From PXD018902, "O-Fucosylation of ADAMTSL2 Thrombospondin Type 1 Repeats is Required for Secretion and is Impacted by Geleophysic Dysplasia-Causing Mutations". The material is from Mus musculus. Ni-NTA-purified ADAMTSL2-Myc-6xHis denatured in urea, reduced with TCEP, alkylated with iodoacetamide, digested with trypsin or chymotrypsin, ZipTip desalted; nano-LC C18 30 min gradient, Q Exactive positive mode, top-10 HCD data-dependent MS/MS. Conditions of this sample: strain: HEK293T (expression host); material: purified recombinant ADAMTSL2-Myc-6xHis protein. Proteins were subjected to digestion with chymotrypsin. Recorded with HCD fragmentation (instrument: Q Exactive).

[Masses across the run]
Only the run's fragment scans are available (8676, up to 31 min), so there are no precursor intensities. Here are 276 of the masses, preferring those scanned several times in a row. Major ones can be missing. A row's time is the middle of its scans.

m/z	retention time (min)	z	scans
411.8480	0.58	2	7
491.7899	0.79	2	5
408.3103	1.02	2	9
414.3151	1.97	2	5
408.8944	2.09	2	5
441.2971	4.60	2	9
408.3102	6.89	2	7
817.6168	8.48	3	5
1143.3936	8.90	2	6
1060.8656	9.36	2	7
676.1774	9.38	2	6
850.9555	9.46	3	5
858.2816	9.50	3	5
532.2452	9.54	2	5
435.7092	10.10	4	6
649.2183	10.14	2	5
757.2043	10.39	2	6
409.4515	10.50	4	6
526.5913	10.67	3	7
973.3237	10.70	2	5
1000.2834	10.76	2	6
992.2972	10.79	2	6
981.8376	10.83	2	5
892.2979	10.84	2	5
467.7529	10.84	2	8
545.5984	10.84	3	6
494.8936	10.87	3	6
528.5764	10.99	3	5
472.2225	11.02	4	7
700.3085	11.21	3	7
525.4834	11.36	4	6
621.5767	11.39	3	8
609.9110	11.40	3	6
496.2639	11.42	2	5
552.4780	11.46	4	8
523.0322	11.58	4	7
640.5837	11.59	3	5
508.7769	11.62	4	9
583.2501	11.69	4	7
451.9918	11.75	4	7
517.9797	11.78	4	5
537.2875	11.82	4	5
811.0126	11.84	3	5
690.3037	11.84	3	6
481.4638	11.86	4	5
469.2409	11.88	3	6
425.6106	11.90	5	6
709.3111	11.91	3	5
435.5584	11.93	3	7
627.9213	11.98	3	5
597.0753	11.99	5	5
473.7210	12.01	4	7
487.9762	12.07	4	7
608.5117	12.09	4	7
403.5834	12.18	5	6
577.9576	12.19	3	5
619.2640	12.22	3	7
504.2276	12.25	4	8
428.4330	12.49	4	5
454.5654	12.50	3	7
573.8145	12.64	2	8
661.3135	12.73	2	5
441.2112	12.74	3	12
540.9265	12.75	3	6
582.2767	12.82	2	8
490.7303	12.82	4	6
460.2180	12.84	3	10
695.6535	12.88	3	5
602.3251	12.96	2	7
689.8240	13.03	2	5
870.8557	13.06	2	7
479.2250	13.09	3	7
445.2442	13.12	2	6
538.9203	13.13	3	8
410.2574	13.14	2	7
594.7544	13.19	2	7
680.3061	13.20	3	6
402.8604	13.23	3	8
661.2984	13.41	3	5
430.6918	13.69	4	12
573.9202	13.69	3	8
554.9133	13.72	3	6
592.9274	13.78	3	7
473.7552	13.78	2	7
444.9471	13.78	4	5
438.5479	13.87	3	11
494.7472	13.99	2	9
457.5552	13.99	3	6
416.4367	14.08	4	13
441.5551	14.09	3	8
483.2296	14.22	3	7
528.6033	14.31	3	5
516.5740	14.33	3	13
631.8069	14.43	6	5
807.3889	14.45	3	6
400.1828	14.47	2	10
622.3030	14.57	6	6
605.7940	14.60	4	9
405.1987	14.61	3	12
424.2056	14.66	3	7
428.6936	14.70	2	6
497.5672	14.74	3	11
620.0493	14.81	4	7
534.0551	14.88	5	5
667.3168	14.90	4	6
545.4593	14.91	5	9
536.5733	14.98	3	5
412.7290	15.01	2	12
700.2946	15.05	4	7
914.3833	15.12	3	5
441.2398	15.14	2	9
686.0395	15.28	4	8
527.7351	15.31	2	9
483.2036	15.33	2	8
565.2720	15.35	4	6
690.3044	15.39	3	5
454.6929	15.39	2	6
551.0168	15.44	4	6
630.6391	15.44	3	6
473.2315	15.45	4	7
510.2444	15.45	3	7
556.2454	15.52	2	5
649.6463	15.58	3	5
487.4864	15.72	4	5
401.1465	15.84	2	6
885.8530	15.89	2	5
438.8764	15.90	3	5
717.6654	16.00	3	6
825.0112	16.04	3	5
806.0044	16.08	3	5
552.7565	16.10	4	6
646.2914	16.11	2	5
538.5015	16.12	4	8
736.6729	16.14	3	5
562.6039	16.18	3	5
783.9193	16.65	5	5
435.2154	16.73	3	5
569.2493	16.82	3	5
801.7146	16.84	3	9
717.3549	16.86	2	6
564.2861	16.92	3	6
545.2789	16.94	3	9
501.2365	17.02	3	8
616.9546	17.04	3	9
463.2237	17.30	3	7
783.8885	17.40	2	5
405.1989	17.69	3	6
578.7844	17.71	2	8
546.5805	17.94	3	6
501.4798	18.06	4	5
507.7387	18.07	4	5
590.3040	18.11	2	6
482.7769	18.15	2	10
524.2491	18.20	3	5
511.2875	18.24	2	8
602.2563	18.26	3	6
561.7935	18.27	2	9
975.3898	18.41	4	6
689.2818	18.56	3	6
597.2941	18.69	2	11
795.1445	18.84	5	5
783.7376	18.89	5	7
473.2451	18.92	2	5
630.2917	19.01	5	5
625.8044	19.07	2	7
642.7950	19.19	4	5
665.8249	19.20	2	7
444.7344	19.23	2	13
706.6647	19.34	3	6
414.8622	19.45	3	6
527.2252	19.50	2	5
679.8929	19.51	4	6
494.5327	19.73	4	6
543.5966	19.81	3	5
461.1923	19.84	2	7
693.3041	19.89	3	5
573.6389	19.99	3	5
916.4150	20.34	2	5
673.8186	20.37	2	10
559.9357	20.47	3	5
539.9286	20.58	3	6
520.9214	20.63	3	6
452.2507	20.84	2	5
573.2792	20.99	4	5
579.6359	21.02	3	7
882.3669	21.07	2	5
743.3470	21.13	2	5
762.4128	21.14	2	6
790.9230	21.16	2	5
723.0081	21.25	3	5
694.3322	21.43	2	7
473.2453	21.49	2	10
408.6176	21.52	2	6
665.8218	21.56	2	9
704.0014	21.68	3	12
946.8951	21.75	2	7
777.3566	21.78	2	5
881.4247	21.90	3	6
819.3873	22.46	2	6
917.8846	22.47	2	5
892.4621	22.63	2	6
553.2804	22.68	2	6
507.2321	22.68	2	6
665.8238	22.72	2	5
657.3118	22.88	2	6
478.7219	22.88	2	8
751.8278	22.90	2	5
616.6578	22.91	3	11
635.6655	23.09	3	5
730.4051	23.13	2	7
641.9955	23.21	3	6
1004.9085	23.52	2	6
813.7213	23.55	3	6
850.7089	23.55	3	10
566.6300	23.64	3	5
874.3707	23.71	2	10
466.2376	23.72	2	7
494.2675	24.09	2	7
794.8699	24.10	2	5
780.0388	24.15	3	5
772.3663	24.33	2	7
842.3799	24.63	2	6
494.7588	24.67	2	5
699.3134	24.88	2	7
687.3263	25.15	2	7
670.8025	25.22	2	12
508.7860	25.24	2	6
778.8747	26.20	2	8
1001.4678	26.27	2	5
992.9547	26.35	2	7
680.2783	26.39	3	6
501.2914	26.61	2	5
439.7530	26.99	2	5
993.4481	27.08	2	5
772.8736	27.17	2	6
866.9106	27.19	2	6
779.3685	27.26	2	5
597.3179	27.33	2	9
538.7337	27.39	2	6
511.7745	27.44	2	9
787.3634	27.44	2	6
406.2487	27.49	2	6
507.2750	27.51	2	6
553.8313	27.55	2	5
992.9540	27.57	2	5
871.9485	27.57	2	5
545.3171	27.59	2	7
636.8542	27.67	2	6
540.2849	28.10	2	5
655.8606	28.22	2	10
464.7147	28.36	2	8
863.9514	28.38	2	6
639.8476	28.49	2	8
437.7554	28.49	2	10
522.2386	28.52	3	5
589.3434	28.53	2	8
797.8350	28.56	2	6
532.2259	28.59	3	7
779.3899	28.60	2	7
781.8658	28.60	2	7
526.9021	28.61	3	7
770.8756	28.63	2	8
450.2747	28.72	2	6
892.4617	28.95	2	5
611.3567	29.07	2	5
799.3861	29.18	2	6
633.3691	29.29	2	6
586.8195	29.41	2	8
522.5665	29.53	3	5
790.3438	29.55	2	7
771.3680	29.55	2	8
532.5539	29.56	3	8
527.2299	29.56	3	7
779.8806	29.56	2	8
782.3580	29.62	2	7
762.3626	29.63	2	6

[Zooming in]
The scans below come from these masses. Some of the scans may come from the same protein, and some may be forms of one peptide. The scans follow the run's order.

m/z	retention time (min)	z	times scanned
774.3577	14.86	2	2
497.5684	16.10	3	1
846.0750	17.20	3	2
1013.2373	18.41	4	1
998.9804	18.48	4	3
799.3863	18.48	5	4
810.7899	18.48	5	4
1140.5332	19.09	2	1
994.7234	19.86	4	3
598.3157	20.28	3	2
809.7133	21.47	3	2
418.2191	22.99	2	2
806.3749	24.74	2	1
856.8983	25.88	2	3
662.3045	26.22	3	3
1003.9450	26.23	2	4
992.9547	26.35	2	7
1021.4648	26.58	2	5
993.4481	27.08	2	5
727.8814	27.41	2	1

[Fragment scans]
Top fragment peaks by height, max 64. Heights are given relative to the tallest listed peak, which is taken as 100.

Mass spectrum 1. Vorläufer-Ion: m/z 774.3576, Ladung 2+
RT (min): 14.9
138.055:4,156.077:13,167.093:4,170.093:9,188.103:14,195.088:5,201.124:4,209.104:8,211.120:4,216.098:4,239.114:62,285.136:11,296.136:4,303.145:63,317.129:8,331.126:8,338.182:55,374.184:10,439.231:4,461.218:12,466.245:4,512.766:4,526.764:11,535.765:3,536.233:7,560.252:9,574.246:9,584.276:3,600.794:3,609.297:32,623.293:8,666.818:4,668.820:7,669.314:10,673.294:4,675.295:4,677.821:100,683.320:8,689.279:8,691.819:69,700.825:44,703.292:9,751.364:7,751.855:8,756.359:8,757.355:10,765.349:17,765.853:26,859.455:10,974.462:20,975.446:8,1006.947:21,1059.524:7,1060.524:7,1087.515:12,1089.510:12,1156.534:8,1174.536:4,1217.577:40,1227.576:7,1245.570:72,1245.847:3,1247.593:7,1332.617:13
Identified fragments: 303.145 y2 +HF | 374.184 y3 +A | 461.218 y4 +S | 859.455 y7 +REI | 974.462 y8 +D | 1089.510 y9 +D | 1217.577 y10 +K | 609.297 y10^2 | 1332.617 y11 +D | 666.818 y11^2 | 216.098 b2 +(+57.02)-SA | 331.126 b3 +D | 574.246 b5 +KD | 689.279 b6 +D | 1087.515 b9 +REI | 1174.536 b10 +S | 1245.570 b11 +A | 623.293 b11^2 | 691.819 b12^2 +H | 285.136 y2-H2O | 600.794 y10-NH3^2 | 1156.534 b10-H2O | 1227.576 b11-H2O | 188.103 a2 | 765.349 precursor-H2O^2 | 765.853 precursor-NH3^2 | 201.124 int IS | 209.104 int AH | 296.136 int SAH
Match: (+57.02)-SADKDDREISAHF
Match probability: 50%
Source protein: ADAMTS-like protein 2 (Adamtsl2, Q7TSK7), if the peptide is right

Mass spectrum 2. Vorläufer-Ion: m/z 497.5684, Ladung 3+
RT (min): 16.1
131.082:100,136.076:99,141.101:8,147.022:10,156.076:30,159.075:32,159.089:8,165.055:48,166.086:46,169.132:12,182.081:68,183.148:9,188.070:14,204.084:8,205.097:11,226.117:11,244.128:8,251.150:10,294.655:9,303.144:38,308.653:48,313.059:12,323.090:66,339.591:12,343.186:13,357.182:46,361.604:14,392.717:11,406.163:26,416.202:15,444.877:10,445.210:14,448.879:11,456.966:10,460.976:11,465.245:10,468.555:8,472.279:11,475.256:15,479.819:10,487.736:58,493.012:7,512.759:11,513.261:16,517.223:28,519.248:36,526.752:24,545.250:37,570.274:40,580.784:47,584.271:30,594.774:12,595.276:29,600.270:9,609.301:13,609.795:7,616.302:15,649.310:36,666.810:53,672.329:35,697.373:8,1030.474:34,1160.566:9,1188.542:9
Identified fragments: 166.086 y1 +F | 303.144 y2 +H | 487.736 y8^2 | 545.250 y9^2 +D | 609.301 y10^2 +K | 666.810 y11^2 +D | 444.877 y11^3 | 468.555 y12^3 +A | 159.075 b2 +SA | 517.223 b5 +DKD | 1030.474 b9 | 1188.542 b11 +SA | 594.774 b11^2 | 131.082 a2 | 445.210 y11^3 iso1
Match: SADKDDREISAHF
Match probability: 99%
Source protein: ADAMTS-like protein 2 (Adamtsl2, Q7TSK7)

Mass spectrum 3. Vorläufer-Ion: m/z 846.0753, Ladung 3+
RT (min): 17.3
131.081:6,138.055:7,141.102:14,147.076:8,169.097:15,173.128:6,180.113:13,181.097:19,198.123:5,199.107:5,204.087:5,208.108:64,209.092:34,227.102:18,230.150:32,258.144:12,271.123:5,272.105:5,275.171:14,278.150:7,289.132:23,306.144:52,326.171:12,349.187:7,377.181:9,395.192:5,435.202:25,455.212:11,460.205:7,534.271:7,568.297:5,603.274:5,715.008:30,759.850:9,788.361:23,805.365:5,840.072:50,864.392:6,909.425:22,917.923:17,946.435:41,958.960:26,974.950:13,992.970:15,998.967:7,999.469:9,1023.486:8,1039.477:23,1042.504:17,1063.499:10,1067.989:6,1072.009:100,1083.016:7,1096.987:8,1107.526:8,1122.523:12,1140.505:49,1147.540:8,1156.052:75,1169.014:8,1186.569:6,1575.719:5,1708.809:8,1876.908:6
Identified fragments: 147.076 y1 +Q | 275.171 y2 +K | 435.202 y3 +C(+57.02) | 534.271 y4 +V | 864.392 y7 +SNE | 759.850 y13^2 | 1575.719 y14 +G | 788.361 y14^2 | 909.425 y16^2 +EL | 958.960 y17^2 +V | 1023.486 y18^2 +E | 1072.009 y19^2 +P | 1107.526 y20^2 +A | 1156.052 y21^2 +P | 258.144 y2-NH3 | 1063.499 y19-NH3^2 | 1147.540 y21-NH3^2 | 208.108 b2-H2O | 209.092 b2-NH3 | 306.144 b3-NH3 | 377.181 b4-NH3 | 603.274 b6-NH3 | 992.970 b19-H2O^2 | 1042.504 b20-H2O^2 | 1122.523 b21-H2O^2 | 1186.569 b22-H2O^2 | 198.123 a2 | 840.072 precursor-H2O^3 | 141.102 int PA-CO | 169.097 int PA | 199.107 int PE-CO | 227.102 int PE | 289.132 int C(+57.02)K | 326.171 int PEV | 395.192 int PAPE | 455.212 int PEVE | 568.297 int PEVEL
Match: QPPAPEVELGPSRGQESNEVC(+57.02)KQ
Match probability: 99%
Source protein: ADAMTS-like protein 2 (Adamtsl2, Q7TSK7)

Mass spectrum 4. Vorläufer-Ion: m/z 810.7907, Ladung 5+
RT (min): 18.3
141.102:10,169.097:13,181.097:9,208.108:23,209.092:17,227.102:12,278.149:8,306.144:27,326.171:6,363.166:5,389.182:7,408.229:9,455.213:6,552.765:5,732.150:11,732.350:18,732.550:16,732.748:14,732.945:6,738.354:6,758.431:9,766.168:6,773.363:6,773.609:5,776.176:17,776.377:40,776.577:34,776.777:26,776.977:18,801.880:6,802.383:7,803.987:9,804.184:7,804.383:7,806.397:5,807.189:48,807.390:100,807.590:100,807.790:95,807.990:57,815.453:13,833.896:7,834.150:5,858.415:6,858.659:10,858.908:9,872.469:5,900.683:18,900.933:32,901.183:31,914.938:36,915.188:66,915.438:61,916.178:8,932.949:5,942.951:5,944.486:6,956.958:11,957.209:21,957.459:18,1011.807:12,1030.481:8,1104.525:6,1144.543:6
Identified fragments: no ion series assigned
Match: unknown

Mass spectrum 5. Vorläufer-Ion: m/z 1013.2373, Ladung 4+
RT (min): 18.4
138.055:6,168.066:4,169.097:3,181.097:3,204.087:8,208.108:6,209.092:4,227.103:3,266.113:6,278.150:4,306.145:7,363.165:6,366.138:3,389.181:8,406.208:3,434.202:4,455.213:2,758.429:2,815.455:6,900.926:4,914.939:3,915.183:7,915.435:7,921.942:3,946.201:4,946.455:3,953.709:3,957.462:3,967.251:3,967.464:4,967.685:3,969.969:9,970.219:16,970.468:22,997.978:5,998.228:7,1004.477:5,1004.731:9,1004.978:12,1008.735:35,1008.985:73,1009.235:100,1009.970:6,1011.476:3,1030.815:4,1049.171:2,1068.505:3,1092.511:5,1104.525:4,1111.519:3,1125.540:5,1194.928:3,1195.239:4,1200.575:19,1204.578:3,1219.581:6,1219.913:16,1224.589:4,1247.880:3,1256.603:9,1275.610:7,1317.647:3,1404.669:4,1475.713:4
Identified fragments: 758.429 y7 | 815.455 y8 +G | 1104.525 y10 +C(+57.02)E | 1317.647 y13 +GGV | 1404.669 y14 +S | 1475.713 y15 +A | 946.455 y18^2 +C(+57.02)KQ | 1011.476 y29^3 | 1049.171 y30^3 +L | 1219.581 y34^3 | 1275.610 y36^3 +PA | 208.108 b2-H2O | 209.092 b2-NH3 | 306.145 b3-NH3 | 957.462 b18-NH3^2 | 1008.735 precursor-H2O^4 | 1008.985 precursor-NH3^4 | 1009.235 precursor-NH3^4 iso1 | 1219.913 y34^3 iso1
Match: QPPAPE(+57.02)VELGPSRGQESNEVC(+57.02)KQASGGVC(+57.02)EGPPRGKGF
Match probability: 5%
Other candidates: QPPAPEVE(+57.02)LGPSRGQESNEVC(+57.02)KQASGGVC(+57.02)EGPPRGKGF, 5%; QPPAPEVELGPSRGQESNEVC(+57.02)K(+57.02)QASGGVC(+57.02)EGPPRGKGF, 5%; QPPAPEVELGPSRGQE(+57.02)SNEVC(+57.02)KQASGGVC(+57.02)EGPPRGKGF, 5%
The site of the modification is ambiguous.
Source protein: ADAMTS-like protein 2 (Adamtsl2, Q7TSK7), if the peptide is right

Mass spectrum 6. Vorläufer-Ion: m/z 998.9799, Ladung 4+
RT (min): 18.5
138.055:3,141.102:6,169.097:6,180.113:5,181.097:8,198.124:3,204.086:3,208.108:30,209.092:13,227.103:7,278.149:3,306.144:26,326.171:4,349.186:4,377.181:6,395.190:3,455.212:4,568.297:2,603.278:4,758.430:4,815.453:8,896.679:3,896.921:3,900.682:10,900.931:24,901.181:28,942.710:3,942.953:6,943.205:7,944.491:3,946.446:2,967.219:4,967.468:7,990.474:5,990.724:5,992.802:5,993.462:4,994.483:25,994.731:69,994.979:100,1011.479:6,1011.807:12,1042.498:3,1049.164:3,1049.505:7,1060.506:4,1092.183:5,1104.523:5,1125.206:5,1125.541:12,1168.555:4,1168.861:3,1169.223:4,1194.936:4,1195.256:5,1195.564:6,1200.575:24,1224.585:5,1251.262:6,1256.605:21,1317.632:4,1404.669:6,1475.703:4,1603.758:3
Identified fragments: 758.430 y7 | 815.453 y8 +G | 944.491 y9 +E | 1104.523 y10 +C(+57.02) | 1317.632 y13 +GGV | 1404.669 y14 +S | 1475.703 y15 +A | 1603.758 y16 +Q | 946.446 y18^2 +C(+57.02)K | 1060.506 y20^2 +EV | 1011.479 y29^3 | 1049.164 y30^3 +L | 1092.183 y31^3 +E | 1125.206 y32^3 +V | 1200.575 y34^3 +PE | 1256.605 y36^3 +PA | 1195.564 b22^2 | 208.108 b2-H2O | 209.092 b2-NH3 | 306.144 b3-NH3 | 377.181 b4-NH3 | 603.278 b6-NH3 | 993.462 b19-NH3^2 | 1042.498 b20-H2O^2 | 198.124 a2 | 994.483 precursor-H2O^4 | 994.731 precursor-NH3^4 | 141.102 int PA-CO | 169.097 int PA | 227.103 int PE | 326.171 int PEV | 395.190 int PAPE | 455.212 int PEVE | 568.297 int PEVEL | 994.979 precursor-NH3^4 iso1 | 1011.807 y29^3 iso1 | 1049.505 y30^3 iso1 | 1125.541 y32^3 iso1
Match: QPPAPEVELGPSRGQESNEVC(+57.02)KQASGGVC(+57.02)EGPPRGKGF
Match probability: 90%
Source protein: ADAMTS-like protein 2 (Adamtsl2, Q7TSK7)

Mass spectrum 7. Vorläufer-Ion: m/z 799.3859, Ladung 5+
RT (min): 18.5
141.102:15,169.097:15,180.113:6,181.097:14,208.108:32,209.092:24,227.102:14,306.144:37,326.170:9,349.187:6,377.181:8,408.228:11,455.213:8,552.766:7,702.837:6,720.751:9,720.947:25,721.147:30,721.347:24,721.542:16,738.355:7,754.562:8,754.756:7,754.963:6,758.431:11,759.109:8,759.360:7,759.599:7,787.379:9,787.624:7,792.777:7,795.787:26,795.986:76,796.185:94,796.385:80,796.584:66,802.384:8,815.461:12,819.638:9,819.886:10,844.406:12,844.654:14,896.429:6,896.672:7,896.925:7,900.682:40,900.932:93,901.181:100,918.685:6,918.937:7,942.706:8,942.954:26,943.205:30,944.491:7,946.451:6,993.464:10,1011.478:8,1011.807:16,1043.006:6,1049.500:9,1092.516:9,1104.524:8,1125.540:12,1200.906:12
The same neutral mass as scan 6, in a different charge state and at about the same time. Shared peaks include that scan's y7, y8, y9, y10, y18^2 and y29^3.
Identified fragments: 408.228 y4 | 758.431 y7 +PPR | 815.461 y8 +G | 944.491 y9 +E | 1104.524 y10 +C(+57.02) | 552.766 y10^2 | 702.837 y14^2 | 738.355 y15^2 +A | 802.384 y16^2 +Q | 946.451 y18^2 +C(+57.02)K | 1011.478 y29^3 | 208.108 b2-H2O | 209.092 b2-NH3 | 306.144 b3-NH3 | 377.181 b4-NH3 | 993.464 b19-NH3^2 | 1043.006 b20-NH3^2 | 795.787 precursor-H2O^5 | 795.986 precursor-NH3^5 | 326.170 int PEV | 455.213 int PEVE | 796.185 precursor-NH3^5 iso1 | 796.385 precursor-NH3^5 iso2 | 796.584 precursor-NH3^5 iso3 | 1011.807 y29^3 iso1
Match: QPPAPEVELGPSRGQESNEVC(+57.02)KQASGGVC(+57.02)EGPPRGKGF
Match probability: 90%
Source protein: ADAMTS-like protein 2 (Adamtsl2, Q7TSK7)

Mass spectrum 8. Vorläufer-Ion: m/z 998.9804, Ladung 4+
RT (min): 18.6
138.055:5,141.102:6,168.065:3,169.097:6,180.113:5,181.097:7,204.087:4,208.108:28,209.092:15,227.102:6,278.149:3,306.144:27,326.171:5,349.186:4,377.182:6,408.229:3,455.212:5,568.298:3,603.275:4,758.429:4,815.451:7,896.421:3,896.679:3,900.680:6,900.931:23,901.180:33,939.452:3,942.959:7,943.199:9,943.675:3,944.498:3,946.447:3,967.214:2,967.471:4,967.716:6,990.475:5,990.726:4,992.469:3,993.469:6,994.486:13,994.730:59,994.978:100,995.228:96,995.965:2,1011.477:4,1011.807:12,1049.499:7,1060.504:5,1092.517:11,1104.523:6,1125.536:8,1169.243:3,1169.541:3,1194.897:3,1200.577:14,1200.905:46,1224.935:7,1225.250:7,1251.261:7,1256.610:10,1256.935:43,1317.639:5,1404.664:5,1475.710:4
Same neutral mass as scan 7, in a different charge state and at about the same time. Shared peaks include scan 7's y4, y7, y8, y9, y10, y18^2 and y29^3.
Identified fragments: 408.229 y4 | 758.429 y7 +PPR | 815.451 y8 +G | 944.498 y9 +E | 1104.523 y10 +C(+57.02) | 1317.639 y13 +GGV | 1404.664 y14 +S | 1475.710 y15 +A | 946.447 y18^2 +C(+57.02)KQ | 995.965 y19^2 +V | 1060.504 y20^2 +E | 992.469 y28^3 | 1011.477 y29^3 +G | 1200.577 y34^3 | 1256.610 y36^3 +PA | 208.108 b2-H2O | 209.092 b2-NH3 | 306.144 b3-NH3 | 377.182 b4-NH3 | 603.275 b6-NH3 | 993.469 b19-NH3^2 | 994.486 precursor-H2O^4 | 994.730 precursor-NH3^4 | 326.171 int PEV | 455.212 int PEVE | 568.298 int PEVEL | 994.978 precursor-NH3^4 iso1 | 995.228 precursor-NH3^4 iso2 | 1011.807 y29^3 iso1 | 1200.905 y34^3 iso1 | 1256.935 y36^3 iso1
Match: QPPAPEVELGPSRGQESNEVC(+57.02)KQASGGVC(+57.02)EGPPRGKGF
Match probability: 90%
Source protein: ADAMTS-like protein 2 (Adamtsl2, Q7TSK7)

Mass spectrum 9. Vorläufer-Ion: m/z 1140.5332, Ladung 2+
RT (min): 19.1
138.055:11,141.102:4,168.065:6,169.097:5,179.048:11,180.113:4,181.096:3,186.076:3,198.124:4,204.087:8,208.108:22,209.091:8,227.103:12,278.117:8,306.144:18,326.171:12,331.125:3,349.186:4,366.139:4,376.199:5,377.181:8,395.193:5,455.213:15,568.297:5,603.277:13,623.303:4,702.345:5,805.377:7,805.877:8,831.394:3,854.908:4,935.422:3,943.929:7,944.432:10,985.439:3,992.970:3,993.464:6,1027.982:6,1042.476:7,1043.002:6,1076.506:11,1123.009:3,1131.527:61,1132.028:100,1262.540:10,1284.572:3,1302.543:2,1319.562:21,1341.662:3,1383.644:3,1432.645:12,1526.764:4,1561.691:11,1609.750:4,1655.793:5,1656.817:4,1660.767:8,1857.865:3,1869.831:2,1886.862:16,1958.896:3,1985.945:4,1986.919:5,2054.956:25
Compared with scan 3, this peptide measures about 256.15 Da lighter. Moved by the same mass, divided by the ion's charge: scan 3's y3 to 179.048 (y1 here), y4 to 278.117 (y2 here), y14 to 1319.562 (y12 here), y19^2 to 943.929 (y17^2 here), y21^2 to 1027.982 (y19^2 here).
Identified fragments: 179.048 y1 +C(+57.02) | 278.117 y2 +V | 1262.540 y11 | 1319.562 y12 +G | 1432.645 y13 +L | 1561.691 y14 +E | 1660.767 y15 +V | 1886.862 y17 +PE | 943.929 y17^2 | 2054.956 y19 +PA | 1027.982 y19^2 | 1076.506 y20^2 +P | 1302.543 y12-NH3 | 1869.831 y17-NH3 | 935.422 y17-NH3^2 | 208.108 b2-H2O | 209.091 b2-NH3 | 306.144 b3-NH3 | 376.199 b4-H2O | 377.181 b4-NH3 | 603.277 b6-NH3 | 702.345 b7-NH3 | 831.394 b8-NH3 | 1341.662 b13-NH3 | 1526.764 b15-NH3 | 1655.793 b16-NH3 | 1985.945 b19-NH3 | 992.970 b19-H2O^2 | 993.464 b19-NH3^2 | 1043.002 b20-NH3^2 | 198.124 a2 | 1131.527 precursor-H2O^2 | 1132.028 precursor-NH3^2 | 141.102 int PA-CO | 169.097 int PA | 227.103 int PE | 326.171 int PEV | 331.125 int ESN | 395.193 int PAPE | 455.213 int PEVE | 568.297 int PEVEL | 623.303 int PAPEVE | 944.432 y17^2 iso1
Match: QPPAPEVELGPSRGQESNEVC(+57.02)
Match probability: 99%
Source protein: ADAMTS-like protein 2 (Adamtsl2, Q7TSK7)

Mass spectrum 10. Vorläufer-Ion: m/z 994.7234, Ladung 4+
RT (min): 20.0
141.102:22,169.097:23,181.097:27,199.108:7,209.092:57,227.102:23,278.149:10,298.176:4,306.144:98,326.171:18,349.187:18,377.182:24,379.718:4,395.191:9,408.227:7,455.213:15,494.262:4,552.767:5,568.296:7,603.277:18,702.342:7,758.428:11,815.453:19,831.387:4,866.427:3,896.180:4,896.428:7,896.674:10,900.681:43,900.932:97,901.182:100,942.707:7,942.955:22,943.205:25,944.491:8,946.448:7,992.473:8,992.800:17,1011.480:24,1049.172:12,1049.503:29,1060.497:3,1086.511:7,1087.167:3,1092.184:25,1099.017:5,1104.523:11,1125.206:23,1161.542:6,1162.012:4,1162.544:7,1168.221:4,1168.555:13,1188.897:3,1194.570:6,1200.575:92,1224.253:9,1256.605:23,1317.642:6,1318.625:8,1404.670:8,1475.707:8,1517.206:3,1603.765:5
Relative to scan 6, the neutral mass is about 17.03 Da lighter. Shared peaks include scan 6's y16, y18^2, y20^2, y30^3, y31^3, y32^3, y34^3 and y36^3.
Identified fragments: 408.227 y4 | 758.428 y7 +PPR | 379.718 y7^2 | 815.453 y8 +G | 1104.523 y10 +C(+57.02)E | 552.767 y10^2 | 1317.642 y13 +GGV | 1404.670 y14 +S | 1475.707 y15 +A | 1603.765 y16 +Q | 866.427 y17^2 +K | 946.448 y18^2 +C(+57.02) | 1060.497 y20^2 +EV | 992.473 y28^3 | 1049.172 y30^3 +LG | 1092.184 y31^3 +E | 1125.206 y32^3 +V | 1168.221 y33^3 +E | 1200.575 y34^3 +P | 1224.253 y35^3 +A | 1256.605 y36^3 +P | 942.707 y36^4 | 209.092 b2 +(-17.03)-QP | 306.144 b3 +P | 377.182 b4 +A | 603.277 b6 +PE | 702.342 b7 +V | 831.387 b8 +E | 1011.480 b29^3 | 1086.511 y10-H2O | 1168.555 b12-NH3 | 181.097 a2 | 278.149 a3 | 349.187 a4 | 141.102 int PA-CO | 169.097 int PA | 199.108 int PE-CO | 227.102 int PE | 326.171 int PEV | 395.191 int PAPE | 455.213 int PEVE | 494.262 int PAPEV | 568.296 int PEVEL | 942.955 y36^4 iso1 | 943.205 y36^4 iso2 | 992.800 y28^3 iso1 | 1049.503 y30^3 iso1
Match: (-17.03)-QPPAPEVELGPSRGQESNEVC(+57.02)KQASGGVC(+57.02)EGPPRGKGF
Match probability: 99%
Source protein: ADAMTS-like protein 2 (Adamtsl2, Q7TSK7)

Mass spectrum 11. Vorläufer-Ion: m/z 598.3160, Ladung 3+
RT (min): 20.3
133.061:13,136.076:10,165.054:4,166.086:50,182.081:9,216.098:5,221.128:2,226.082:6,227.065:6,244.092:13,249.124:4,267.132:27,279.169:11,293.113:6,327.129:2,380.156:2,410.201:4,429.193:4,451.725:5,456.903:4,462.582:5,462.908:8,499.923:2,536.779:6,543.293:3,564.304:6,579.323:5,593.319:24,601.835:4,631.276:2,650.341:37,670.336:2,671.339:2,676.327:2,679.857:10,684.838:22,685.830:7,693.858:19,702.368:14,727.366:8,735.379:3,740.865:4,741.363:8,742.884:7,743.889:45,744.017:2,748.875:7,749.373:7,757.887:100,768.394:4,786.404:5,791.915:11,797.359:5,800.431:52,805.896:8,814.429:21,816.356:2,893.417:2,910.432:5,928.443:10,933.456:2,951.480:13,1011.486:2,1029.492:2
Identified fragments: 166.086 y1 +F | 279.169 y2 +L | 451.725 b7^2 | 536.779 b9^2 +LG | 593.319 b10^2 +L | 650.341 b11^2 +N | 693.858 b12^2 +S | 757.887 b13^2 +Q | 814.429 b14^2 +L | 748.875 b13-H2O^2 | 749.373 b13-NH3^2 | 216.098 int SQ
Match: (+57.02)-RQTSSERLGLNSQLF
Match probability: 55%
Other candidates: RQTSSE(+57.02)RLGLNSQLF, 5%
The site of the modification is ambiguous.
Source protein: ADAMTS-like protein 2 (Adamtsl2, Q7TSK7), if the peptide is right

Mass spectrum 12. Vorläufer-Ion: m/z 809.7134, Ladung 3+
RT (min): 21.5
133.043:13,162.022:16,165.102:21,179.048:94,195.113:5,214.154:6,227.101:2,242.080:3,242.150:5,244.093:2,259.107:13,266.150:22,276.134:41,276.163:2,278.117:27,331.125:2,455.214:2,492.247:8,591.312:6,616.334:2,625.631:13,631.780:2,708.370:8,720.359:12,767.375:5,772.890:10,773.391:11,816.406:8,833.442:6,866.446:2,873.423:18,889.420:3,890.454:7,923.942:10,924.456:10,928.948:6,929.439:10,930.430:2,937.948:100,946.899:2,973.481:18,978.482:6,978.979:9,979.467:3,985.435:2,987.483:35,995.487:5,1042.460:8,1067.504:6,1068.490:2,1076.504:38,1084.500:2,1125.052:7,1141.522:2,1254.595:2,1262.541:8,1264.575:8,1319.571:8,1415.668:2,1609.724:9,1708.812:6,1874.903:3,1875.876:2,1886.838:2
Compared with scan 9, this peptide measures about 147.07 Da heavier. The peaks in common include that scan's y1, y2, y11, y12, y17 and y20^2.
Identified fragments: 179.048 y1 +C(+57.02) | 278.117 y2 +V | 1262.541 y11 | 631.780 y11^2 | 1319.571 y12 +G | 1886.838 y17 | 979.467 y18^2 +A | 1076.504 y20^2 +PP | 276.134 b2 +FQ | 767.375 b7 | 866.446 b8 +V | 995.487 b9 +E | 1125.052 b21^2 | 1067.504 y20-H2O^2 | 259.107 b2-NH3 | 772.890 b15-H2O^2 | 773.391 b15-NH3^2 | 266.150 int PPA | 331.125 int ESN | 455.214 int PEVE | 492.247 int PPAPE | 591.312 int PPAPEV | 133.043 imm C(cam)
Match: FQPPAPEVELGPSRGQESNEVC(+57.02)
Match probability: 90%
Source protein: ADAMTS-like protein 2 (Adamtsl2, Q7TSK7)

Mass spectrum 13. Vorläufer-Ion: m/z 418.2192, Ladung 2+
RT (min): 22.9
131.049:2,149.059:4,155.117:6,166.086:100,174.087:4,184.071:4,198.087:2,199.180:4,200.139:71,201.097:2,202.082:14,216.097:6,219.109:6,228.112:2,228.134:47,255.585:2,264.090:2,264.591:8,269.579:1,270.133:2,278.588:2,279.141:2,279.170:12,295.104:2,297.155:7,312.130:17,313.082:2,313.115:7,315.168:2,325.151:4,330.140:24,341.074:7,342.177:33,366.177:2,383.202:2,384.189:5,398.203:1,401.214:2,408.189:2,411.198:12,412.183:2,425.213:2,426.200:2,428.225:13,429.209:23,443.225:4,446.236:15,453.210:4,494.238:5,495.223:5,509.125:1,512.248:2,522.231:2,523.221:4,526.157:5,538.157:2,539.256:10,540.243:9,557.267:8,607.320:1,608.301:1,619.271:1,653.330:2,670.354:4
Identified fragments: 166.086 y1 +F | 279.170 y2 +L | 608.301 y5 +NSQ | 228.134 b2 +(+57.02)-GL | 342.177 b3 +N | 429.209 b4 +S | 557.267 b5 +Q | 670.354 b6 +L | 325.151 b3-NH3 | 411.198 b4-H2O | 412.183 b4-NH3 | 539.256 b5-H2O | 540.243 b5-NH3 | 653.330 b6-NH3 | 200.139 a2 | 401.214 a4 | 174.087 int NS-CO | 184.071 int NS-H2O | 198.087 int SQ-H2O | 202.082 int NS | 216.097 int SQ | 297.155 int LNS-H2O | 312.130 int NSQ-H2O | 315.168 int LNS | 330.140 int NSQ | 443.225 int LNSQ
Match: (+57.02)-GLNSQLF
Match probability: 70%
Source protein: ADAMTS-like protein 2 (Adamtsl2, Q7TSK7), if the peptide is right

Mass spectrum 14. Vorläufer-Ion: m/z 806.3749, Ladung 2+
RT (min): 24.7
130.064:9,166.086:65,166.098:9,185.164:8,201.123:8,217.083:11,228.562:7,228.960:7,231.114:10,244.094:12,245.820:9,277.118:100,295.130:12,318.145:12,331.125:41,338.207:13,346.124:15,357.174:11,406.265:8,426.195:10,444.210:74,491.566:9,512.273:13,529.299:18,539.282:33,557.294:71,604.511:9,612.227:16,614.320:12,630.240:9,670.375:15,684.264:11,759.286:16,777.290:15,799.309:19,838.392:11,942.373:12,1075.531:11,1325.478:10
Identified fragments: 166.086 y1 +F | 295.130 y2 +E | 942.373 y9 | 201.123 b2 +IS | 444.210 b4 +DQ | 557.294 b5 +L | 670.375 b6 +L | 277.118 y2-H2O | 426.195 b4-H2O | 539.282 b5-H2O | 529.299 a5 | 217.083 int SE | 244.094 int DQ | 331.125 int SDQ | 346.124 int ESE
Match: ISDQLLGTGSESEEF
Match probability: 90%
Source protein: ADAMTS-like protein 2 (Adamtsl2, Q7TSK7)

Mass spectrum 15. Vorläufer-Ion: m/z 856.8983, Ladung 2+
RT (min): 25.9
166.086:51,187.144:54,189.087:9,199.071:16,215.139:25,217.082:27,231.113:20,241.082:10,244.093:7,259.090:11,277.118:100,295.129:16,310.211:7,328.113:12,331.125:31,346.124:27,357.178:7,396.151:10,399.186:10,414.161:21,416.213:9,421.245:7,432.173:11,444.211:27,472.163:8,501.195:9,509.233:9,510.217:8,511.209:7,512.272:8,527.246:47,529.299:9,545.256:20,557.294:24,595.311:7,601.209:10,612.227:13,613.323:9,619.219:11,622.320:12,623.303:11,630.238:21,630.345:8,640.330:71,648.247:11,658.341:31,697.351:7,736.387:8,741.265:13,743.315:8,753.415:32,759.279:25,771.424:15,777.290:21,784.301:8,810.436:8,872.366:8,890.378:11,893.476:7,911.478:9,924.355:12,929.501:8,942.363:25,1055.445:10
Relative to scan 14, this peptide measures about 101.05 Da heavier. The peaks in common include scan 14's y1, y2 and y9. Moved by the same mass: that scan's b4 to 545.256 (b5 here), b5 to 658.341 (b6 here), b6 to 771.424 (b7 here).
Identified fragments: 166.086 y1 +F | 295.129 y2 +E | 511.209 y4 +SE | 784.301 y7 +GSE | 942.363 y9 +GT | 1055.445 y10 +L | 215.139 b2 +TI | 545.256 b5 +SDQ | 658.341 b6 +L | 771.424 b7 +L | 929.501 b9 +GT | 277.118 y2-H2O | 924.355 y9-H2O | 399.186 b4-H2O | 527.246 b5-H2O | 640.330 b6-H2O | 753.415 b7-H2O | 810.436 b8-H2O | 911.478 b9-H2O | 187.144 a2 | 630.345 a6 | 189.087 int SE-CO | 199.071 int SE-H2O | 217.082 int SE | 244.093 int DQ | 328.113 int ESE-H2O | 331.125 int SDQ | 346.124 int ESE | 357.178 int DQL | 444.211 int ISDQ
Match: TISDQLLGTGSESEEF
Match probability: 99%
Source protein: ADAMTS-like protein 2 (Adamtsl2, Q7TSK7)

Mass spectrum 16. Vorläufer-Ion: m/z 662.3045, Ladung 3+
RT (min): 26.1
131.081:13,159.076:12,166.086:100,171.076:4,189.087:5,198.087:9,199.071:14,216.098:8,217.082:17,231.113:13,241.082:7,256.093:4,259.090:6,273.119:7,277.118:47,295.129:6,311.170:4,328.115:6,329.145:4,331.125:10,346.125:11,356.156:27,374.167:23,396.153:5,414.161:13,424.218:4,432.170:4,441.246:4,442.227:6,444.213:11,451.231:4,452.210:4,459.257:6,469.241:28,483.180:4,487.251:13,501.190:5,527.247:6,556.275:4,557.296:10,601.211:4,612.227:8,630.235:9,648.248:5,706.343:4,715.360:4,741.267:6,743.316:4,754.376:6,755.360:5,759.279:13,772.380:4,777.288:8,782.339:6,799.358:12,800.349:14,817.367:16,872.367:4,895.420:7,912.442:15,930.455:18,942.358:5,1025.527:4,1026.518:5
Relative to scan 15, the neutral mass is about 272.11 Da heavier. Recurring here: scan 15's y1 and y2. Moved by the same mass: that scan's b2 to 487.251 (b5 here), b5 to 817.367 (b8 here), b6 to 930.455 (b9 here).
Identified fragments: 166.086 y1 +F | 295.129 y2 +E | 159.076 b2 +SA | 273.119 b3 +N | 374.167 b4 +T | 487.251 b5 +I | 817.367 b8 +SDQ | 930.455 b9 +L | 277.118 y2-H2O | 256.093 b3-NH3 | 356.156 b4-H2O | 469.241 b5-H2O | 556.275 b6-H2O | 799.358 b8-H2O | 800.349 b8-NH3 | 912.442 b9-H2O | 1025.527 b10-H2O | 1026.518 b10-NH3 | 131.081 a2 | 459.257 a5 | 189.087 int SE-CO | 198.087 int NT-H2O | 199.071 int SE-H2O | 216.098 int NT | 217.082 int SE | 241.082 int EE-H2O | 259.090 int EE | 328.115 int ESE-H2O | 331.125 int SDQ | 346.125 int ESE
Match: SANTISDQLLGTGSESEEF
Match probability: 99%
Source protein: ADAMTS-like protein 2 (Adamtsl2, Q7TSK7)

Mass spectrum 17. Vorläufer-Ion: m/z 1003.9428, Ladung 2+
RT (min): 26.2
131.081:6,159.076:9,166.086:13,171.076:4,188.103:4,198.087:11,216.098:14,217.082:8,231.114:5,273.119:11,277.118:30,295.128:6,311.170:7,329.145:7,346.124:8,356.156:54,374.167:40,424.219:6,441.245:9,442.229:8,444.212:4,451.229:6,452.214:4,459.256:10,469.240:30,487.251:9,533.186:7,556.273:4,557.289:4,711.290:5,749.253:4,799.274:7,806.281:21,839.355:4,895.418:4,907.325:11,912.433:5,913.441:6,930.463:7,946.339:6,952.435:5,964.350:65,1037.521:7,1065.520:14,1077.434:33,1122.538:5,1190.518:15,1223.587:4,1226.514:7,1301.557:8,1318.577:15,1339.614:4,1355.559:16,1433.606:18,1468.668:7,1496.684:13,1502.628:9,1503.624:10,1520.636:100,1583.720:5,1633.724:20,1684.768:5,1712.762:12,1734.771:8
Identified fragments: no ion series assigned
Match: no peptide assigned

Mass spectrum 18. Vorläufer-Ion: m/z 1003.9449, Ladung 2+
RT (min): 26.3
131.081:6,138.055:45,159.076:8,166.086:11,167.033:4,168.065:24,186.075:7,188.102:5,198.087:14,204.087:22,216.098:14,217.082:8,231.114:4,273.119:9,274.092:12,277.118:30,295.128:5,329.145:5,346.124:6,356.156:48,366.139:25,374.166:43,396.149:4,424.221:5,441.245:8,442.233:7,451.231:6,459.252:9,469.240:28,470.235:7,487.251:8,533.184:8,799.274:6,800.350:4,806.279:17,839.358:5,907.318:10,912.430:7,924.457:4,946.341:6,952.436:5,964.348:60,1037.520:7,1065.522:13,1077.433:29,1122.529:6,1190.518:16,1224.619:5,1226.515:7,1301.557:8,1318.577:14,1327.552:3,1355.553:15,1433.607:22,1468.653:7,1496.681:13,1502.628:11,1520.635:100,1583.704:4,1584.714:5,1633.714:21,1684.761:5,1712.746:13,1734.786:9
Against scan 16, the neutral mass is about 21.98 Da heavier. The peaks in common include that scan's b2, b3, b4, b5, y1 and y2.
Identified fragments: 166.086 y1 +F | 295.128 y2 +E | 806.279 y7 | 964.348 y9 +GT | 1077.433 y10 +L | 1190.518 y11 +L | 1318.577 y12 +Q | 1433.607 y13 +D | 1520.635 y14 +S | 1633.714 y15 +I | 159.076 b2 +SA | 273.119 b3 +N | 374.166 b4 +T | 487.251 b5 +I | 1496.681 b15 | 1583.704 b16 +S | 1712.746 b17 +E | 277.118 y2-H2O | 946.341 y9-H2O | 1301.557 y12-NH3 | 1502.628 y14-H2O | 356.156 b4-H2O | 469.240 b5-H2O | 131.081 a2 | 459.252 a5 | 1684.761 a17 | 188.102 int NT-CO | 198.087 int NT-H2O | 216.098 int NT | 217.082 int SE | 346.124 int SEE | 1584.714 b16 iso1
Match: SANTISDQLLGTGSESEEF with a sodium ion in place of a proton (+21.982 Da) (unlocalised)
Match probability: 90%
Source protein: ADAMTS-like protein 2 (Adamtsl2, Q7TSK7)

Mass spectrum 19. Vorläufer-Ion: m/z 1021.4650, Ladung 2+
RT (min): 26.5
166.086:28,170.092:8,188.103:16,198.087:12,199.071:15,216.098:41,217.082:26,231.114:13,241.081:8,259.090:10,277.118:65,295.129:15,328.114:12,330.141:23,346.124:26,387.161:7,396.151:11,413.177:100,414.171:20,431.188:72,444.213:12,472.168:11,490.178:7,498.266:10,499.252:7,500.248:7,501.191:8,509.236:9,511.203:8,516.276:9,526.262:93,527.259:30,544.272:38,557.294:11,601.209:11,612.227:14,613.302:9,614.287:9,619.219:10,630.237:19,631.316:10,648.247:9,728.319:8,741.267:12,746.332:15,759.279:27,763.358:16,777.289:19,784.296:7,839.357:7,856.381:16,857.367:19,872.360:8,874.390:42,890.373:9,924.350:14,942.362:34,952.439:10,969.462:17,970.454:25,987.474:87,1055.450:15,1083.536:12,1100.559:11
Relative to scan 16, the neutral mass is about 57.02 Da heavier. Recurring here: that scan's y1 and y2. Shifted by that mass: that scan's b2 to 216.098, b3 to 330.141, b4 to 431.188, b5 to 544.272, b8 to 874.390.
Identified fragments: 166.086 y1 +F | 295.129 y2 +E | 511.203 y4 +SE | 784.296 y7 +GSE | 942.362 y9 +GT | 1055.450 y10 +L | 216.098 b2 +(+57.02)-SA | 330.141 b3 +N | 431.188 b4 +T | 544.272 b5 +I | 746.332 b7 +SD | 874.390 b8 +Q | 987.474 b9 +L | 1100.559 b10 +L | 277.118 y2-H2O | 924.350 y9-H2O | 198.087 b2-H2O | 413.177 b4-H2O | 526.262 b5-H2O | 728.319 b7-H2O | 856.381 b8-H2O | 857.367 b8-NH3 | 969.462 b9-H2O | 970.454 b9-NH3 | 1083.536 b10-NH3 | 188.103 a2 | 516.276 a5 | 199.071 int SE-H2O | 217.082 int SE | 241.081 int EE-H2O | 259.090 int EE | 328.114 int ESE-H2O | 346.124 int ESE
Match: (+57.02)-SANTISDQLLGTGSESEEF
Match probability: 75%
Source protein: ADAMTS-like protein 2 (Adamtsl2, Q7TSK7), if the peptide is right

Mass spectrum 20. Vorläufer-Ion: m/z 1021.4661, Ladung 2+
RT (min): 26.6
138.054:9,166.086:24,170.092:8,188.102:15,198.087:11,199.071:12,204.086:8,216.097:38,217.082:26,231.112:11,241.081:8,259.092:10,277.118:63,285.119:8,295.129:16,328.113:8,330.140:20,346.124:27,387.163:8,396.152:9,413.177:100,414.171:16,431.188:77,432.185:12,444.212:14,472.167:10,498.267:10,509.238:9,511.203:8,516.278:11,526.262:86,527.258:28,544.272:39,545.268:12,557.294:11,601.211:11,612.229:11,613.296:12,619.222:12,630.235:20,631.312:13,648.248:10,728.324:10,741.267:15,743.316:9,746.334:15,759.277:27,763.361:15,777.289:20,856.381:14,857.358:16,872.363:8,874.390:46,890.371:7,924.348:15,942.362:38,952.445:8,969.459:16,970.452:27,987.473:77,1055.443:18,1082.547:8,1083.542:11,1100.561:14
Relative to scan 16, this peptide measures about 57.03 Da heavier. Shared peaks include scan 16's y1 and y2. Shifted by that mass: that scan's b2 to 216.097, b3 to 330.140, b4 to 431.188, b5 to 544.272, b8 to 874.390.
Identified fragments: 166.086 y1 +F | 295.129 y2 +E | 511.203 y4 +SE | 942.362 y9 | 1055.443 y10 +L | 216.097 b2 +(+57.02)-SA | 330.140 b3 +N | 431.188 b4 +T | 544.272 b5 +I | 746.334 b7 +SD | 874.390 b8 +Q | 987.473 b9 +L | 1100.561 b10 +L | 277.118 y2-H2O | 924.348 y9-H2O | 198.087 b2-H2O | 413.177 b4-H2O | 526.262 b5-H2O | 613.296 b6-H2O | 728.324 b7-H2O | 856.381 b8-H2O | 857.358 b8-NH3 | 969.459 b9-H2O | 970.452 b9-NH3 | 1082.547 b10-H2O | 188.102 a2 | 516.278 a5 | 199.071 int SE-H2O | 217.082 int SE | 241.081 int EE-H2O | 259.092 int EE | 328.113 int ESE-H2O | 346.124 int ESE | 1083.542 b10-H2O iso1
Match: (+57.02)-SANTISDQLLGTGSESEEF
Match probability: 75%
Source protein: ADAMTS-like protein 2 (Adamtsl2, Q7TSK7), if the peptide is right

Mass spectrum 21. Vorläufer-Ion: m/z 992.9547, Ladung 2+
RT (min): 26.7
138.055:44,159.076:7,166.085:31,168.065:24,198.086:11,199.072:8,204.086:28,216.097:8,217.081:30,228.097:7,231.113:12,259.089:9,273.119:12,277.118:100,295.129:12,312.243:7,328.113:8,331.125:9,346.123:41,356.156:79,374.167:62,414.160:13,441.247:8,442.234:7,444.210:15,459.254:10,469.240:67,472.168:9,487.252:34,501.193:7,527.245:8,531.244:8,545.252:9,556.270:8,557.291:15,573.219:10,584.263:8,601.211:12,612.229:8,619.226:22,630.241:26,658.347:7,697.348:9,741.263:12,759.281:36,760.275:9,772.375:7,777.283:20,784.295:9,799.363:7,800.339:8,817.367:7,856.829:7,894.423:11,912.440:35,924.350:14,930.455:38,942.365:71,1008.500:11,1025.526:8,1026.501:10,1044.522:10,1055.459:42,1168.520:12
Same neutral mass as scan 16, in a different charge state. Recurring here: that scan's b2, b3, b4, b5, b8, b9, y1 and y2.
Identified fragments: 166.085 y1 +F | 295.129 y2 +E | 784.295 y7 | 942.365 y9 +GT | 1055.459 y10 +L | 1168.520 y11 +L | 159.076 b2 +SA | 273.119 b3 +N | 374.167 b4 +T | 487.252 b5 +I | 817.367 b8 +SDQ | 930.455 b9 +L | 277.118 y2-H2O | 924.350 y9-H2O | 356.156 b4-H2O | 469.240 b5-H2O | 556.270 b6-H2O | 799.363 b8-H2O | 800.339 b8-NH3 | 912.440 b9-H2O | 1025.526 b10-H2O | 1026.501 b10-NH3 | 459.254 a5 | 198.086 int NT-H2O | 199.072 int SE-H2O | 216.097 int NT | 217.081 int SE | 328.113 int ESE-H2O | 331.125 int SDQ | 346.123 int ESE | 444.210 int ISDQ
Match: SANTISDQLLGTGSESEEF
Match probability: 99%
Source protein: ADAMTS-like protein 2 (Adamtsl2, Q7TSK7)

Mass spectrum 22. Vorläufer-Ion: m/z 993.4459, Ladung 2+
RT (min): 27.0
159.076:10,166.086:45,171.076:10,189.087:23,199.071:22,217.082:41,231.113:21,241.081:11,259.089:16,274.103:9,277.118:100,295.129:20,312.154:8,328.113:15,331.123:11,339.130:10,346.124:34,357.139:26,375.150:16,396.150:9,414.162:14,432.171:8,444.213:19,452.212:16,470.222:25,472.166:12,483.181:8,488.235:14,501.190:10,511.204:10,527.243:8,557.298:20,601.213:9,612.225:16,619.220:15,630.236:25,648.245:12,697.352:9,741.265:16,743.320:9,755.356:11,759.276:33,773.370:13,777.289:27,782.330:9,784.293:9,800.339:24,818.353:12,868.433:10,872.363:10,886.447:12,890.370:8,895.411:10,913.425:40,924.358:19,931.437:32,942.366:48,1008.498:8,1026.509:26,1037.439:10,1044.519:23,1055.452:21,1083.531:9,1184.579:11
Compared with scan 21, the neutral mass is about 0.98 Da heavier. Recurring here: that scan's b2, y1, y2, y7, y9 and y10. Shifted by that mass: that scan's b3 to 274.103, b4 to 375.150, b5 to 488.235, b8 to 818.353, b9 to 931.437.
Identified fragments: 166.086 y1 +F | 295.129 y2 +E | 511.204 y4 +SE | 784.293 y7 +GSE | 942.366 y9 +GT | 1055.452 y10 +L | 159.076 b2 +SA | 274.103 b3 +N(+0.98) | 375.150 b4 +T | 488.235 b5 +I | 818.353 b8 +SDQ | 931.437 b9 +L | 1044.519 b10 +L | 277.118 y2-H2O | 924.358 y9-H2O | 1037.439 y10-H2O | 357.139 b4-H2O | 470.222 b5-H2O | 800.339 b8-H2O | 913.425 b9-H2O | 1026.509 b10-H2O | 1083.531 b11-H2O | 1184.579 b12-H2O | 189.087 int N(+0.98)T-CO | 199.071 int N(+0.98)T-H2O | 217.082 int N(+0.98)T | 328.113 int ESE-H2O | 331.123 int SDQ | 346.124 int ESE
Match: SAN(+0.98)TISDQLLGTGSESEEF
Match probability: 98%
Source protein: ADAMTS-like protein 2 (Adamtsl2, Q7TSK7)

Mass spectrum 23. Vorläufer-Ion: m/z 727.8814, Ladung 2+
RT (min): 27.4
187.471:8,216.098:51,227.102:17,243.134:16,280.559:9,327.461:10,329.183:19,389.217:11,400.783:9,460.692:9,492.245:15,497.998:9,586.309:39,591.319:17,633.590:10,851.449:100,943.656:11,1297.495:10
Identified fragments: 586.309 y5 | 851.449 y8 +PPA | 216.098 b2 +SQ | 329.183 b3 +L | 243.134 y2-H2O | 227.102 int PE | 389.217 int QLF | 492.245 int PPAPE
Match: SQLFQPPAPEVEL
Match probability: 90%
Source protein: ADAMTS-like protein 2 (Adamtsl2, Q7TSK7)

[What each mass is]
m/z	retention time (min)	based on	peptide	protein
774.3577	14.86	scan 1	(+57.02)-SADKDDREISAHF (uncertain)	Adamtsl2, if the peptide is right
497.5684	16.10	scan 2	SADKDDREISAHF	Adamtsl2
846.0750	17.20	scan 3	QPPAPEVELGPSRGQESNEVC(+57.02)KQ	Adamtsl2
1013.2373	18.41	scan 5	QPPAPE(+57.02)VELGPSRGQESNEVC(+57.02)KQASGGVC(+57.02)EGPPRGKGF (only a guess)	Adamtsl2, if the peptide is right
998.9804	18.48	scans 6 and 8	QPPAPEVELGPSRGQESNEVC(+57.02)KQASGGVC(+57.02)EGPPRGKGF	Adamtsl2
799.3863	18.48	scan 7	QPPAPEVELGPSRGQESNEVC(+57.02)KQASGGVC(+57.02)EGPPRGKGF	Adamtsl2
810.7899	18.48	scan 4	unknown	-
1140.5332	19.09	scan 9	QPPAPEVELGPSRGQESNEVC(+57.02)	Adamtsl2
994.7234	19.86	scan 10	(-17.03)-QPPAPEVELGPSRGQESNEVC(+57.02)KQASGGVC(+57.02)EGPPRGKGF	Adamtsl2
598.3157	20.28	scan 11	(+57.02)-RQTSSERLGLNSQLF (uncertain)	Adamtsl2, if the peptide is right
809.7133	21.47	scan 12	FQPPAPEVELGPSRGQESNEVC(+57.02)	Adamtsl2
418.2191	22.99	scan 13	(+57.02)-GLNSQLF (uncertain)	Adamtsl2, if the peptide is right
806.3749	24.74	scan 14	ISDQLLGTGSESEEF	Adamtsl2
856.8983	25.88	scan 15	TISDQLLGTGSESEEF	Adamtsl2
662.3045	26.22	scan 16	SANTISDQLLGTGSESEEF	Adamtsl2
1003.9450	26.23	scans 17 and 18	SANTISDQLLGTGSESEEF with a sodium ion in place of a proton (+21.982 Da) (unlocalised)	Adamtsl2
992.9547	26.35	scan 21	SANTISDQLLGTGSESEEF	Adamtsl2
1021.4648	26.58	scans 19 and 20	(+57.02)-SANTISDQLLGTGSESEEF (uncertain)	Adamtsl2, if the peptide is right
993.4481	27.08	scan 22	SAN(+0.98)TISDQLLGTGSESEEF	Adamtsl2
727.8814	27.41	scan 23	SQLFQPPAPEVEL	Adamtsl2

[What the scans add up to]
- Scans 2, 3, 6, 7, 8, 9, 10, 12, 14, 15, 16, 18, 21, 22 and 23: 9 peptides of ADAMTS-like protein 2 (Adamtsl2, Q7TSK7). These scans cover residues 390-431, 442-454 and 461-479 of its 957 residues. Scans 1, 5, 11, 13, 19 and 20 may belong here too.